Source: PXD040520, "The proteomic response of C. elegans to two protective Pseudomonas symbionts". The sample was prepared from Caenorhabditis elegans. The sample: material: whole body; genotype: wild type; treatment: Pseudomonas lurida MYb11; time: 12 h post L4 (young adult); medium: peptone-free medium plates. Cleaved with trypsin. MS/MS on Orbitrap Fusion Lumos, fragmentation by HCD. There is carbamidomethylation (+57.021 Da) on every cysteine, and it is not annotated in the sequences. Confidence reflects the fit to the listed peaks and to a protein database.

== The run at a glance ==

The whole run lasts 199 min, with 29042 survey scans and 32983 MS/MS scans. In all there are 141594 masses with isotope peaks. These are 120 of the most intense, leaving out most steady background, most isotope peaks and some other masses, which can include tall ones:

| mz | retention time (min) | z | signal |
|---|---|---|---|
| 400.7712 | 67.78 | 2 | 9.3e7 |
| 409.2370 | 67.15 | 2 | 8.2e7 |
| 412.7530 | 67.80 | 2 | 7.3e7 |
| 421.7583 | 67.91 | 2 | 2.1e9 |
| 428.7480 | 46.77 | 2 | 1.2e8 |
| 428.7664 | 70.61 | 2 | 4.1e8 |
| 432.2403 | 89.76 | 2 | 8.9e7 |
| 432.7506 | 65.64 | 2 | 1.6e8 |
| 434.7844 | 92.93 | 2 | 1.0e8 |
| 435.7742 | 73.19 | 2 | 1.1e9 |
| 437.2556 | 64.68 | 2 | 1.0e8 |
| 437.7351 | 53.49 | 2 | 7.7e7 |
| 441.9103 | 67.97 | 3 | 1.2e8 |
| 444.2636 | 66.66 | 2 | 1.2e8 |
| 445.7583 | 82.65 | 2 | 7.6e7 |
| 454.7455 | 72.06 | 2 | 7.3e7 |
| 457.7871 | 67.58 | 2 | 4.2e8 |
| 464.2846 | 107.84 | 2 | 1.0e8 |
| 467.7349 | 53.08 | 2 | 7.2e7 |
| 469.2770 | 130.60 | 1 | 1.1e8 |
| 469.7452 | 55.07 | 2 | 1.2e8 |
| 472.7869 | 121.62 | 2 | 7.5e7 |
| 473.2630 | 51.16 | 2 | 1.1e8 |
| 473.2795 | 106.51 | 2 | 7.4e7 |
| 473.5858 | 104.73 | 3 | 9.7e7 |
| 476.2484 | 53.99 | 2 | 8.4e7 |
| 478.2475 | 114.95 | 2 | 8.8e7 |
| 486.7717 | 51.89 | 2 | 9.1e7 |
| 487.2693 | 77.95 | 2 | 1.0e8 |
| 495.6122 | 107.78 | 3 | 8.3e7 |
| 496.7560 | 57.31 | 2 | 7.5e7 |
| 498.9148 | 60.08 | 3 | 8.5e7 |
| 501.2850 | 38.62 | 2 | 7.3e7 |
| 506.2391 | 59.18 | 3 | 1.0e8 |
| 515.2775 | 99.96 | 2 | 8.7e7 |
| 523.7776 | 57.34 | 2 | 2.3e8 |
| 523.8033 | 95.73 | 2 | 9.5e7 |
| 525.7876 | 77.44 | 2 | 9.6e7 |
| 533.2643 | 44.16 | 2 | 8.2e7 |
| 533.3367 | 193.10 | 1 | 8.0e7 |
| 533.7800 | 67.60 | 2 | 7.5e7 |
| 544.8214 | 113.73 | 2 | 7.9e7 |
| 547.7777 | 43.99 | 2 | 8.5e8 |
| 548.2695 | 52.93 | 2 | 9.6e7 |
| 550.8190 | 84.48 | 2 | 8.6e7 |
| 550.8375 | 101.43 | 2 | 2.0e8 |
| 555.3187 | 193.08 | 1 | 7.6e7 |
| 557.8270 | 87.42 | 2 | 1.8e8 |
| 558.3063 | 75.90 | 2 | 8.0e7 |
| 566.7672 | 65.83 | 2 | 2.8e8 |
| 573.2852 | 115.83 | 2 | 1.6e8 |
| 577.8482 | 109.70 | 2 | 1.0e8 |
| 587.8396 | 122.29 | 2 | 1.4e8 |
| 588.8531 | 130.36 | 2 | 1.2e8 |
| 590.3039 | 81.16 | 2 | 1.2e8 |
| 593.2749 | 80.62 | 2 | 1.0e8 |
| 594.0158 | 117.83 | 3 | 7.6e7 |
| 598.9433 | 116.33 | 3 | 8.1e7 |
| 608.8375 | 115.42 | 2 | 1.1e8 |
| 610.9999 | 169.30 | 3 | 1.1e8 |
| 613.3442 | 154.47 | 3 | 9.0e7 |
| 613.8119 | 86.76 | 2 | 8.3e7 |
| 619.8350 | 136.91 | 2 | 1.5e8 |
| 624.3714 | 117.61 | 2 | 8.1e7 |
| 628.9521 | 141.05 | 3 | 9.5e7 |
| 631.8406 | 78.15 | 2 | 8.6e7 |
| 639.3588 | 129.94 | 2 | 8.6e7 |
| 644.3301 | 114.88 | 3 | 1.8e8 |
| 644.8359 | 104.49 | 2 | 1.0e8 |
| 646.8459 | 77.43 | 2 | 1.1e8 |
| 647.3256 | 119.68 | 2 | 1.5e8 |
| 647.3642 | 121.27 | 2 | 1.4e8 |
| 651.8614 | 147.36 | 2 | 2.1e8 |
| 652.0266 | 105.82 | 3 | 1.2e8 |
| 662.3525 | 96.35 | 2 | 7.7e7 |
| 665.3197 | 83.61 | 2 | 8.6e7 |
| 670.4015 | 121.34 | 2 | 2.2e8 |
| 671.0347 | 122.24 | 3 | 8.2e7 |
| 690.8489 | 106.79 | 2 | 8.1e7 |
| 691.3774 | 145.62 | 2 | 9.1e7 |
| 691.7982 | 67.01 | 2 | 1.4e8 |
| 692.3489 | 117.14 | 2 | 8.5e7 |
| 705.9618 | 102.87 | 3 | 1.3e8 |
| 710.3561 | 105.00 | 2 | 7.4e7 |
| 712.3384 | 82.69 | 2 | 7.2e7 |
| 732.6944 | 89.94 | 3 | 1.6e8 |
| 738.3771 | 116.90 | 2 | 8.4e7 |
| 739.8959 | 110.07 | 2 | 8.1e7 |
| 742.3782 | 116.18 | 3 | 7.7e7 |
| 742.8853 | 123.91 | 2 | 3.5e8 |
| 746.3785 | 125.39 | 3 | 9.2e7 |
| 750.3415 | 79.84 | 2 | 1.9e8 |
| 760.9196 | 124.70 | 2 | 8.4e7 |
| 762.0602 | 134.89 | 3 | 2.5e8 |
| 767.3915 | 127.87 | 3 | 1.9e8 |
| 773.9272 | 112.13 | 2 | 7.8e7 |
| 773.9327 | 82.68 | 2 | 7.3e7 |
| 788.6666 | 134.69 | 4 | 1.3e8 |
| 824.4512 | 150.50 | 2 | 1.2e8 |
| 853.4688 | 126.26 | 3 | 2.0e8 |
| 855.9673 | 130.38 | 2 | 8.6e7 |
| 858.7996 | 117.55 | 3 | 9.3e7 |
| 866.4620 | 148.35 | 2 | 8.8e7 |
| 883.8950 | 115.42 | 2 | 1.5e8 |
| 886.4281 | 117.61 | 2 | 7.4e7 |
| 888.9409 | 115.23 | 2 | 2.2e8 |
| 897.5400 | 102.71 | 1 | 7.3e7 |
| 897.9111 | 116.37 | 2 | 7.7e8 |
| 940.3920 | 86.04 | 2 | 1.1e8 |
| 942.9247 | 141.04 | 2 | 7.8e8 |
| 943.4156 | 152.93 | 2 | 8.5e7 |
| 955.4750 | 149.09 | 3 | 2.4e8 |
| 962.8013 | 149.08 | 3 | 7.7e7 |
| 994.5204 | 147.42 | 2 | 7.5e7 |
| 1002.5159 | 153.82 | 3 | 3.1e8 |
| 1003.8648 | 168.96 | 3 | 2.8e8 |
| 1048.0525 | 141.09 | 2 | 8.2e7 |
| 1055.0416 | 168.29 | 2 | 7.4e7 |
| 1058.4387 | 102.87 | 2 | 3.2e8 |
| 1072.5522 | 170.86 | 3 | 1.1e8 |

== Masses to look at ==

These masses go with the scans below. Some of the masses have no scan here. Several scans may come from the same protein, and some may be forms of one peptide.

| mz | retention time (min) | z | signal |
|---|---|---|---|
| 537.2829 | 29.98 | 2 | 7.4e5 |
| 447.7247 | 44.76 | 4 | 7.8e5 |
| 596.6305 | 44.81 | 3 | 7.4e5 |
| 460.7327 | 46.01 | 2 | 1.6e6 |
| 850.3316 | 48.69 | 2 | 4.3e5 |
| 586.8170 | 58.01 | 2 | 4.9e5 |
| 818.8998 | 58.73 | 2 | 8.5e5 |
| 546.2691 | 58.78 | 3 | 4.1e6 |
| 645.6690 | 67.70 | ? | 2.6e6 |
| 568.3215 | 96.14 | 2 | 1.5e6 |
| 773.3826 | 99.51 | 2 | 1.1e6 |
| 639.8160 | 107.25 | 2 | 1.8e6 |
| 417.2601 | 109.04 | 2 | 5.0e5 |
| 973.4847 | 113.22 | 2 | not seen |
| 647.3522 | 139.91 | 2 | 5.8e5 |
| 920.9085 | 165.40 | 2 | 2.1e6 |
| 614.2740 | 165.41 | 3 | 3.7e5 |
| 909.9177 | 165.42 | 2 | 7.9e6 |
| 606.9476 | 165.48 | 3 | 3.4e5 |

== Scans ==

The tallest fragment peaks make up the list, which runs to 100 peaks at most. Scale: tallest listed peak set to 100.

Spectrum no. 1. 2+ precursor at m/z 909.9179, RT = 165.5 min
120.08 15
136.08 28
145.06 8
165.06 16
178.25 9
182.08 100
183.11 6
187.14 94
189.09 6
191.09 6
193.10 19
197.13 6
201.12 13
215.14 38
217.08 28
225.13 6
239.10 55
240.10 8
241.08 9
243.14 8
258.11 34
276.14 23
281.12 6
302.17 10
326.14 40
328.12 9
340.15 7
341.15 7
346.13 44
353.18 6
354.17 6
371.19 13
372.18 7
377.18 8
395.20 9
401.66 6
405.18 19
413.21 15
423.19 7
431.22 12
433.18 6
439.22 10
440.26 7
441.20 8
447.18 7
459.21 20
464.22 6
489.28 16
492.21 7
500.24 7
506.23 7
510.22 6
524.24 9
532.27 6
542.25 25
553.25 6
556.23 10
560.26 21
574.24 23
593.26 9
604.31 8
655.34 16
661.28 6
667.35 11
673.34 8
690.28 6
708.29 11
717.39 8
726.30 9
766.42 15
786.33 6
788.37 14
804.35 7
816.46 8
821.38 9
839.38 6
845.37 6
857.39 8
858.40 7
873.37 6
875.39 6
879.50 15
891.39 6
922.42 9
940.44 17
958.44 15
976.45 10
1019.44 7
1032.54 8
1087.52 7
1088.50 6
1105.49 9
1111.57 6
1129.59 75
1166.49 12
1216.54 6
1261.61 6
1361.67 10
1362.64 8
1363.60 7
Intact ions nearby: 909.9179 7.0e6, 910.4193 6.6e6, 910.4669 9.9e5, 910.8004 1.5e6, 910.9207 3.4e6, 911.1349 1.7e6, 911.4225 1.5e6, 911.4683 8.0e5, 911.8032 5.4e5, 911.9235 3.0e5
Interpreted peaks:
ion	m/z
y1	182.08
y2	239.10
y3	326.14
y4	439.22
b2	215.14
b3	302.17
b4	431.22
b5	560.26
b6	673.34
b7	788.37
b9	976.45
b2-H2O	197.13
b4-H2O	413.21
b5-H2O	542.25
b6-H2O	655.34
b8-H2O	857.39
b9-H2O	958.44
b12-NH3	1363.60
a2	187.14
a5	532.27
SG internal	145.06
IS-H2O internal	183.11
ST internal	189.09
IS internal	201.12
SE internal	217.08
EL-H2O internal	225.13
QE-H2O internal	240.10
EL internal	243.14
QE internal	258.11
FQ internal	276.14
SEE-H2O internal	328.12
SEE internal	346.13
QEL-H2O internal	353.18
QEL internal	371.19
TFQ internal	377.18
FQE internal	405.18
ISEE internal	459.21
STFQ internal	464.22
TFQE internal	506.23
immonium F	120.08
immonium Y	136.08
Rank 1: TISEELDSTFQELSGY
Confidence: almost certain
Close rivals: nothing close

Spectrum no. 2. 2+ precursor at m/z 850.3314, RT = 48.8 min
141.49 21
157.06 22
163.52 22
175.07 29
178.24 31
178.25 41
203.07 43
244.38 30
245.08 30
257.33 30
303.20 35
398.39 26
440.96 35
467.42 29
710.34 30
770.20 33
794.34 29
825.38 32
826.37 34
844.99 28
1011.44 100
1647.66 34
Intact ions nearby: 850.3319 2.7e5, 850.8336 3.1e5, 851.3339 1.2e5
Interpreted peaks:
ion	m/z
y3	303.20
y6	710.34
y7	825.38
y9	1011.44
b2	203.07
a2	175.07
y7 isotope	826.37
Rank 1: SDEDNQGEDEYDGVK
Confidence: highly likely
Close rivals: nothing close

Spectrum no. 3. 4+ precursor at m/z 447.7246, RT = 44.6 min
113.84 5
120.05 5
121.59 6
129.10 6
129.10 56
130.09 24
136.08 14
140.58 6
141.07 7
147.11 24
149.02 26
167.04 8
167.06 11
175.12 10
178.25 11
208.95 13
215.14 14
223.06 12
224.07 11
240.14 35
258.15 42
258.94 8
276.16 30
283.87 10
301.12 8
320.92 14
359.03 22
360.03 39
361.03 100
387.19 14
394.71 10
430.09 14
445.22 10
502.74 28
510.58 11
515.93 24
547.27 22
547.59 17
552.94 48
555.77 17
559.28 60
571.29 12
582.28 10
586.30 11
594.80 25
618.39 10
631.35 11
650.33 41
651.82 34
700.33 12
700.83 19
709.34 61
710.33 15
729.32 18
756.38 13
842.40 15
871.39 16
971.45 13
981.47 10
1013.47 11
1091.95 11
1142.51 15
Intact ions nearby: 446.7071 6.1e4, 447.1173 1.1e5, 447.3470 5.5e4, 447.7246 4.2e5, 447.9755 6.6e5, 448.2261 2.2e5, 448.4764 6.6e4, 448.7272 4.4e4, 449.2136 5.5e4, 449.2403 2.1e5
Interpreted peaks:
ion	m/z
y1	147.11
y2	276.16
y5	547.27
y8²⁺	445.22
y9²⁺	502.74
y10²⁺	559.28
y11²⁺	594.80
y12²⁺	651.82
y13²⁺	709.34
y14³⁺	515.93
y1-H2O	129.10
y1-NH3	130.09
y2-H2O	258.15
y3-H2O	387.19
y13-H2O²⁺	700.33
y13-NH3²⁺	700.83
b5-H2O	582.28
a2	215.14
DNA internal	301.12
Rank 1: IEKDNALDRADAAEEK
Confidence: almost certain
Close rivals: nothing close

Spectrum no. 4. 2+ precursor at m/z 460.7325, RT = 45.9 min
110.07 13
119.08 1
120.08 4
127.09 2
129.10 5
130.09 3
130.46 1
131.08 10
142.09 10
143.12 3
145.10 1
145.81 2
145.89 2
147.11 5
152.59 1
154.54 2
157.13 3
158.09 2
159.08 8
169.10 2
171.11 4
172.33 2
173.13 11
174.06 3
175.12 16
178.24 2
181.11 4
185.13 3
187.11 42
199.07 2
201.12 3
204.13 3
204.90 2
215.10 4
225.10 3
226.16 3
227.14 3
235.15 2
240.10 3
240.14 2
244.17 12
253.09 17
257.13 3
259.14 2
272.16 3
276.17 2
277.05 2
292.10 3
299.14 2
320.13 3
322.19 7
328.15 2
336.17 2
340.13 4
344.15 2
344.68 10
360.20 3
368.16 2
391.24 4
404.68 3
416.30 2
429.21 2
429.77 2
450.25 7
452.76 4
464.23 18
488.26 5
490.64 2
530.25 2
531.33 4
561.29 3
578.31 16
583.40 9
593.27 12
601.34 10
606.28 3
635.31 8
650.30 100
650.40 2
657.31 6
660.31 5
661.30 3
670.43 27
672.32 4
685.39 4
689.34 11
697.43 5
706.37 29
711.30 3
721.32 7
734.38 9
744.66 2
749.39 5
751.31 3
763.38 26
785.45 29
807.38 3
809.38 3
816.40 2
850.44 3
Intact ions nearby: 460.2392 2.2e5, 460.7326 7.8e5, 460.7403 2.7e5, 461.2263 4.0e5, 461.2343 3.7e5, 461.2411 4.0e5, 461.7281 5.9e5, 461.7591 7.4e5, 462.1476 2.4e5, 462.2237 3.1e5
Interpreted peaks:
ion	m/z
y1	175.12
y2	322.19
y3	450.25
y4	578.31
y5	706.37
b2	215.10
y1-NH3	158.09
y4-NH3	561.29
y5-NH3	689.34
a2	187.11
immonium F	120.08
Rank 1: DVQQQFR
Confidence: highly likely
Close rivals: nothing close
Another precursor seems to contribute: SAIGEGMTR [z=2] - b2 159.08, b3 272.16, y2 276.17, y4 464.23, y5 593.27, y6 650.30, y7 763.38

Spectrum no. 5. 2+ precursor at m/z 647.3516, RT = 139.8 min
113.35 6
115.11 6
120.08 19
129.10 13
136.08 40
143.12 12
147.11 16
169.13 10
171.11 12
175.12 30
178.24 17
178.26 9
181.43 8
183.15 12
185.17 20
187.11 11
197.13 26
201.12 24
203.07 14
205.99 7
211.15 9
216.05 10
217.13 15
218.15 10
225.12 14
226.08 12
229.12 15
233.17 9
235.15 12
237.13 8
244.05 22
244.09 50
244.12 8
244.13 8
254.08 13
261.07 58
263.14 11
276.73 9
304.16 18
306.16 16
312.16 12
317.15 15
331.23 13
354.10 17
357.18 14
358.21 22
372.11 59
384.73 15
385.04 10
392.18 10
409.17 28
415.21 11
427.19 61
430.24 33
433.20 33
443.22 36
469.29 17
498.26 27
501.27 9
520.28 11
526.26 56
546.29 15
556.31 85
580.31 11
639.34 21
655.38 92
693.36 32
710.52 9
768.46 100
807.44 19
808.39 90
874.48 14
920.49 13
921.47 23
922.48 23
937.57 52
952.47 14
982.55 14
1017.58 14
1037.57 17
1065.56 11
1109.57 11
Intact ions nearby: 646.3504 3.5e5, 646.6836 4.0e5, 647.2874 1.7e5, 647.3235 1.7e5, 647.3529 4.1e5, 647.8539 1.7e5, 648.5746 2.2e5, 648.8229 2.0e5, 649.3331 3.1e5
Interpreted peaks:
ion	m/z
y1	175.12
y2	306.16
y3	443.22
y4	556.31
y5	655.38
y6	768.46
y6²⁺	384.73
y8	982.55
b2	225.12
b3	312.16
b4	427.19
b5	526.26
b6	639.34
b4-H2O	409.17
a2	197.13
a5	498.26
Rank 1: [Gln->pyro-Glu]-QLSDVLVLHMR
Confidence: almost certain
Close rivals: nothing close

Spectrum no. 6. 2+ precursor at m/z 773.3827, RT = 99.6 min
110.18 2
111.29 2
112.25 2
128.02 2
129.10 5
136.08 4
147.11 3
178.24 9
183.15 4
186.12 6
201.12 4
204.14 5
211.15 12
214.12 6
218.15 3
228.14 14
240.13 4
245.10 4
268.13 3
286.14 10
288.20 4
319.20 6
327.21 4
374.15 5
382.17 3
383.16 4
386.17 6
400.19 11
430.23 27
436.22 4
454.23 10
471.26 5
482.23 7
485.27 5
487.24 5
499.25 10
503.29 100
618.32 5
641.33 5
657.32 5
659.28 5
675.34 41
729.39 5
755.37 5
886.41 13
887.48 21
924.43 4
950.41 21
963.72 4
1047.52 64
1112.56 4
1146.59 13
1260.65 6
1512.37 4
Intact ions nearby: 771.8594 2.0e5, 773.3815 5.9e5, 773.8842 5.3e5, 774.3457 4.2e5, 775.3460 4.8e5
Interpreted peaks:
ion	m/z
y1	147.11
y2	218.15
y3	319.20
y5	503.29
y6	618.32
y7	675.34
y9	887.48
y10	1047.52
y11	1146.59
y12	1260.65
b3	286.14
b4	400.19
b5	499.25
b6	659.28
y1-H2O	129.10
y2-NH3	201.12
y5-H2O	485.27
y7-H2O	657.32
b3-H2O	268.13
b4-H2O	382.17
b4-NH3	383.16
b5-NH3	482.23
a5	471.26
NV-CO internal	186.12
NV internal	214.12
IN internal	228.14
INV internal	327.21
NVC internal	374.15
Rank 1: GDINVCLVGDPSTAK
Confidence: almost certain
Close rivals: nothing close

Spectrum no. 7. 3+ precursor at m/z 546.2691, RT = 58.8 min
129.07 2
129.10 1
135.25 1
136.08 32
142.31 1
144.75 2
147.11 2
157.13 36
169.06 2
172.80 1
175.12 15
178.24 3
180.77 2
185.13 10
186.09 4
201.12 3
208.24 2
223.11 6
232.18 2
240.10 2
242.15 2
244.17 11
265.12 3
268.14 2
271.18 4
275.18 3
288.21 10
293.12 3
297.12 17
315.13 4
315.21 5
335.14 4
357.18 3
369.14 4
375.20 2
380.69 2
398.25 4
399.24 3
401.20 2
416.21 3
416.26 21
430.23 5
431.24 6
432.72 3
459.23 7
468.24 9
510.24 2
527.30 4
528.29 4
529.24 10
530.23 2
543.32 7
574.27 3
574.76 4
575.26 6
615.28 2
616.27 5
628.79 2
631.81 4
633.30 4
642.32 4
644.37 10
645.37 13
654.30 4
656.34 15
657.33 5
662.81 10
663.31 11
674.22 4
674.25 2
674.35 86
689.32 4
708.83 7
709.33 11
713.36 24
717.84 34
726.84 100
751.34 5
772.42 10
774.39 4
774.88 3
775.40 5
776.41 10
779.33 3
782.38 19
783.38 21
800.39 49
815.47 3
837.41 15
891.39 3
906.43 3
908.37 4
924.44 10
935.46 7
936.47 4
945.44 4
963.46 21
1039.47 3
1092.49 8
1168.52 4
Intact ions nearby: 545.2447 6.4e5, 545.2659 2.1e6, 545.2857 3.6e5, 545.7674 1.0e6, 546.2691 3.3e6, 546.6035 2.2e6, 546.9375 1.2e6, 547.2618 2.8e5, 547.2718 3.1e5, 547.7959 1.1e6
Interpreted peaks:
ion	m/z
y1	175.12
y2	288.21
y3	416.26
y5	674.35
y6	837.41
y7	924.44
y8	1039.47
y9	1168.52
y10²⁺	662.81
y11²⁺	726.84
y12²⁺	783.38
b2	185.13
b6	713.36
b6²⁺	357.18
b7	800.39
b8	963.46
b9	1092.49
y2-NH3	271.18
y3-H2O	398.25
y3-NH3	399.24
y4-H2O	527.30
y4-NH3	528.29
y5-H2O	656.34
y5-NH3	657.33
y7-H2O	906.43
y10-NH3²⁺	654.30
y11-H2O²⁺	717.84
y12-H2O²⁺	774.39
y12-NH3²⁺	774.88
b7-H2O	782.38
b8-H2O	945.44
a2	157.13
a8	935.46
YE-CO internal	265.12
YE internal	293.12
QRED internal	529.24
immonium Y	136.08
y10²⁺ isotope	663.31
Rank 1: ALQREDSYEEQIR
Confidence: almost certain
Close rivals: nothing close

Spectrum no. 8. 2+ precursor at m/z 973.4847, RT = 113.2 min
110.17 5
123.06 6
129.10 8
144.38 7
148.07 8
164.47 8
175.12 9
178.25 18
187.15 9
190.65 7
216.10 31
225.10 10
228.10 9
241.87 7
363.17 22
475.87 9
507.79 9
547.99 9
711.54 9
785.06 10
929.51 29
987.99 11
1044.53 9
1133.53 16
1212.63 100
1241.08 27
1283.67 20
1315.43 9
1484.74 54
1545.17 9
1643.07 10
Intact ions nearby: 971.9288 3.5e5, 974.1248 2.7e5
Interpreted peaks:
ion	m/z
y1	175.12
y8	1044.53
y10	1212.63
y11	1283.67
y13	1484.74
b2	216.10
b3	363.17
Rank 1: TNFVSNAPAQQLEEIER
Confidence: highly likely
Close rivals: nothing close

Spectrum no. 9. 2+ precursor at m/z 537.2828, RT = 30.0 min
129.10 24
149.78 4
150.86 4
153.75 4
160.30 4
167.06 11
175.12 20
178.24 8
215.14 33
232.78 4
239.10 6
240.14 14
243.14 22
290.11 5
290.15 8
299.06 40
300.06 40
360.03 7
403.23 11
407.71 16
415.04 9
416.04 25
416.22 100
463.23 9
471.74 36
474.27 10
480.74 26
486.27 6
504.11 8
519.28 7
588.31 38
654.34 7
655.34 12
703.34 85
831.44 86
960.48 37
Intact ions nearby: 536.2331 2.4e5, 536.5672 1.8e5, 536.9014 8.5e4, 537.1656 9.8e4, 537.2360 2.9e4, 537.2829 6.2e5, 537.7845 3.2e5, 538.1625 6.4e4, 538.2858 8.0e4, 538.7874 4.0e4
Interpreted peaks:
ion	m/z
y1	175.12
y2	290.15
y3	403.23
y4	474.27
y5	588.31
y6	703.34
y7	831.44
y7²⁺	416.22
y8	960.48
y8²⁺	480.74
b2	243.14
y7-NH3²⁺	407.71
y8-H2O²⁺	471.74
a2	215.14
Rank 1: IEKDNALDR
Confidence: almost certain
Close rivals: nothing close

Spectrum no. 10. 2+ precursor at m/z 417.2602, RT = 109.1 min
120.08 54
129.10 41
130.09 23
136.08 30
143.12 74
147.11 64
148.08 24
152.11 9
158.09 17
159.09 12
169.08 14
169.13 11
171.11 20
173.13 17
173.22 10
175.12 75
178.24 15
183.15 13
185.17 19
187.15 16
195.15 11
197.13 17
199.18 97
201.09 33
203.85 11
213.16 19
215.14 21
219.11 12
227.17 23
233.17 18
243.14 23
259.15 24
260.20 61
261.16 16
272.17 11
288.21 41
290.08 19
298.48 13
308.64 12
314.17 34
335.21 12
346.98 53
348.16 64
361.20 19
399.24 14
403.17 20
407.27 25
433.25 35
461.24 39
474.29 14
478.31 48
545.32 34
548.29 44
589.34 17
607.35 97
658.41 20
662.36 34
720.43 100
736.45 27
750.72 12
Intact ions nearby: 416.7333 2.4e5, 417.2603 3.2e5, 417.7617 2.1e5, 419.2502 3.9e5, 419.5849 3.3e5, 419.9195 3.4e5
Interpreted peaks:
ion	m/z
y1	147.11
y2	260.20
y3	407.27
y4	478.31
y5	607.35
y6	720.43
b2	227.17
y1-H2O	129.10
y1-NH3	130.09
y5-H2O	589.34
a2	199.18
LEA internal	314.17
EAF internal	348.16
LEAF internal	461.24
immonium F	120.08
Rank 1: ILEAFIK
Confidence: highly likely
Close rivals: nothing close

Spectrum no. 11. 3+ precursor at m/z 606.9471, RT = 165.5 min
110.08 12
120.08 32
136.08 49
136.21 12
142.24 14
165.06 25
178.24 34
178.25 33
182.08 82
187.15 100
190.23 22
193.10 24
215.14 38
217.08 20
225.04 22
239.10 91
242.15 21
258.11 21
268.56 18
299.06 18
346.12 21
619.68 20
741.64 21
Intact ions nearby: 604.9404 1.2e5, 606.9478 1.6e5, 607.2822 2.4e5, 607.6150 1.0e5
Same neutral mass as scan 1, at another charge and at about the same time. The peaks in common include scan 1's b2, y1 and y2.
Interpreted peaks:
ion	m/z
y1	182.08
y2	239.10
b2	215.14
a2	187.15
SE internal	217.08
QE internal	258.11
SEE internal	346.12
immonium F	120.08
immonium Y	136.08
Rank 1: TISEELDSTFQELSGY
Confidence: about even
Close rivals: nothing close

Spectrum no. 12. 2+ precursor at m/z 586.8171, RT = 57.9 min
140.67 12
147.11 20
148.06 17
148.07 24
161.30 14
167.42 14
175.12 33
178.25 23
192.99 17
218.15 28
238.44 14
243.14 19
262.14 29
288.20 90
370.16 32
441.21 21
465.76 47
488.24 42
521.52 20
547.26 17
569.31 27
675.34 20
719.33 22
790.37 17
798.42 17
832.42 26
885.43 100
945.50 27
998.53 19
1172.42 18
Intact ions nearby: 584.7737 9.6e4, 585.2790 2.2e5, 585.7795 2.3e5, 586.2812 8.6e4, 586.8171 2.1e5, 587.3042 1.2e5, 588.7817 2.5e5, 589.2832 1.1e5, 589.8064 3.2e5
Interpreted peaks:
ion	m/z
y1	175.12
y2	288.20
y5	675.34
y7²⁺	465.76
b2	243.14
b7	885.43
b8	998.53
Rank 1: LERVEEELR
Confidence: highly likely
Close rivals: nothing close

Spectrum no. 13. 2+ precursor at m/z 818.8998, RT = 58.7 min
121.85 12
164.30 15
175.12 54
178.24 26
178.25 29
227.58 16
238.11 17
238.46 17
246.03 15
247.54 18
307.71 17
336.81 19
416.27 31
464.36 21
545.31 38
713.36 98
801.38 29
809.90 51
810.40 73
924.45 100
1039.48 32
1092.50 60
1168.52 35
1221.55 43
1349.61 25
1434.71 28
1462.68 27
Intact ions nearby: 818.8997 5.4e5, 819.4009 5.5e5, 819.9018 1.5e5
The same neutral mass as scan 7, in a different charge state and at about the same time. Recurring here: scan 7's b6, b9, y1, y3, y7, y8 and y9.
Interpreted peaks:
ion	m/z
y1	175.12
y3	416.27
y4	545.31
y7	924.45
y8	1039.48
y9	1168.52
b6	713.36
b9	1092.50
b10	1221.55
b11	1349.61
b12	1462.68
precursor-H2O²⁺	809.90
precursor-NH3²⁺	810.40
Rank 1: ALQREDSYEEQIR
Confidence: almost certain
Close rivals: nothing close

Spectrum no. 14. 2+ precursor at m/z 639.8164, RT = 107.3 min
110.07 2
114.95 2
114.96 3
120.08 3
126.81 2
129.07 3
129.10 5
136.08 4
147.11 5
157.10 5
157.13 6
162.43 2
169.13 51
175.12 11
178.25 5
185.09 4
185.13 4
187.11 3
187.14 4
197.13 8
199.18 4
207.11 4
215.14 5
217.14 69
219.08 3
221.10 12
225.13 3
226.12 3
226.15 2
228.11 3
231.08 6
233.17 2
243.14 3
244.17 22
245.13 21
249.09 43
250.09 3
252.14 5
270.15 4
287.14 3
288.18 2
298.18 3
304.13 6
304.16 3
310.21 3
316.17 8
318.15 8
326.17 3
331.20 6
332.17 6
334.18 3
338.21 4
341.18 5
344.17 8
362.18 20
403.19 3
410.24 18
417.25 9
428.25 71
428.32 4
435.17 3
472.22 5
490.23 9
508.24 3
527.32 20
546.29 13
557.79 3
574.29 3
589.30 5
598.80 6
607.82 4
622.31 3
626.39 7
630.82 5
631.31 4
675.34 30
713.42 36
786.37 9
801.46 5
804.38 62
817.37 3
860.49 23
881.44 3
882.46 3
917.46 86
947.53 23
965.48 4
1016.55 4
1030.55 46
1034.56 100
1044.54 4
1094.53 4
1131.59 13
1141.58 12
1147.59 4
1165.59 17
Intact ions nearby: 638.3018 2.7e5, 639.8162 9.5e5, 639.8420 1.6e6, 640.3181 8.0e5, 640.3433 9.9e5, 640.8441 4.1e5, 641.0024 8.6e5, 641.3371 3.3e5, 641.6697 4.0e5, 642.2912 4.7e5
Interpreted peaks:
ion	m/z
y1	175.12
y2	304.16
y3	417.25
y4	546.29
y5	675.34
y6	804.38
y7	917.46
y8	1030.55
y9	1131.59
b2	249.09
b3	362.18
y2-NH3	287.14
y6-H2O	786.37
y9-NH3²⁺	557.79
b2-CH4SO	185.09
b2-H2O	231.08
b3-CH4SO	298.18
b3-H2O	344.17
a2	221.10
a3	334.18
precursor-CH4SO²⁺	607.82
Rank 1: M[Oxidation]TLLEEELER
Confidence: almost certain
Close rivals: nothing close
Another precursor seems to contribute: IMSSFSVVPSPK [z=2] - y1 147.11, y2 244.17, b2 245.13, y3 331.20, b3 332.17, y4 428.25, y5 527.32, y6 626.39, y7 713.42, y8 860.49, y9 947.53, y10 1034.56, y11 1165.59

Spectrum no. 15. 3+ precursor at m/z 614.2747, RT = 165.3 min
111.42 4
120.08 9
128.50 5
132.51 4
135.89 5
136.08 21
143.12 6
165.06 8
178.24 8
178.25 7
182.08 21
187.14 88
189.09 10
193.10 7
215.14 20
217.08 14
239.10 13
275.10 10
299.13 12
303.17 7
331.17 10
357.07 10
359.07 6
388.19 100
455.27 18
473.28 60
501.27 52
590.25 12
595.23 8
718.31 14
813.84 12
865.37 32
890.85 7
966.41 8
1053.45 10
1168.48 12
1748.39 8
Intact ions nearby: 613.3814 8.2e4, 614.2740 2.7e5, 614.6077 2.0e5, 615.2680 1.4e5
Against scan 1, this peptide measures about 21.98 Da heavier. Shared peaks include that scan's b2, y1 and y2.
Interpreted peaks:
ion	m/z
y1	182.08
y2	239.10
y5	590.25
y6	718.31
y7	865.37
y9	1053.45
y10	1168.48
b2	215.14
a2	187.14
immonium F	120.08
immonium Y	136.08
Rank 1: TISEELDSTFQELSGY, carrying a sodium ion in place of a proton (+21.982 Da) at an undetermined site
Confidence: highly likely
Close rivals: nothing close

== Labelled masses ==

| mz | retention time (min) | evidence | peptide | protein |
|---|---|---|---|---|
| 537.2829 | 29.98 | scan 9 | IEKDNALDR | lev-11 |
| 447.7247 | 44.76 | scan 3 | IEKDNALDRADAAEEK | lev-11 |
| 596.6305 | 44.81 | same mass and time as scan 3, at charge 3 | IEKDNALDRADAAEEK | lev-11 |
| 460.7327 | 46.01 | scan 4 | DVQQQFR | mcm-6 |
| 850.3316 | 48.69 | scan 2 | SDEDNQGEDEYDGVK | mcm-6 |
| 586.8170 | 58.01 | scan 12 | LERVEEELR | lev-11 |
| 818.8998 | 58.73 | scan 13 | ALQREDSYEEQIR | lev-11 |
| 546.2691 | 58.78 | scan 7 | ALQREDSYEEQIR | lev-11 |
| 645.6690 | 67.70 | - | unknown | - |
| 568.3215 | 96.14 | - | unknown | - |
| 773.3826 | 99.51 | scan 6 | GDINVCLVGDPSTAK | mcm-6 |
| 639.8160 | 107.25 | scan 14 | M[Oxidation]TLLEEELER | lev-11 |
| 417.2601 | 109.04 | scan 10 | ILEAFIK | saps-1 |
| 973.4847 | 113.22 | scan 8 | TNFVSNAPAQQLEEIER | saps-1 |
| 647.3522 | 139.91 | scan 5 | [Gln->pyro-Glu]-QLSDVLVLHMR | mcm-6 |
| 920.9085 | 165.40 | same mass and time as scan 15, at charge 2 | TISEELDSTFQELSGY + a sodium ion in place of a proton (+21.982 Da) (site open) | lev-11 |
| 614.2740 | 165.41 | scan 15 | TISEELDSTFQELSGY and a sodium ion in place of a proton (+21.982 Da), position not fixed by the fragments | lev-11 |
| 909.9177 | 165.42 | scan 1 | TISEELDSTFQELSGY | lev-11 |
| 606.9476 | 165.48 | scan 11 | TISEELDSTFQELSGY (uncertain) | lev-11, if the peptide is right |

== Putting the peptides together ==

- Scans 1, 3, 7, 9, 12, 13, 14 and 15: 6 peptides of Tropomyosin isoforms a/b/d/f (lev-11, Q22866). These scans cover residues 13-28, 36-44, 92-101, 214-226 and 269-284 of its 284 residues. Scan 11 may belong here too.
- Scans 2, 4, 5 and 6: 4 peptides of DNA replication licensing factor mcm-6 (mcm-6, P34647). These scans cover residues 166-172, 389-403 and 720-745 of its 810 residues.
- Scans 8 and 10: 2 peptides of Serine/threonine-protein phosphatase 6 regulatory subunit (saps-1, B2D6K9). These scans cover residues 279-302 of its 778 residues.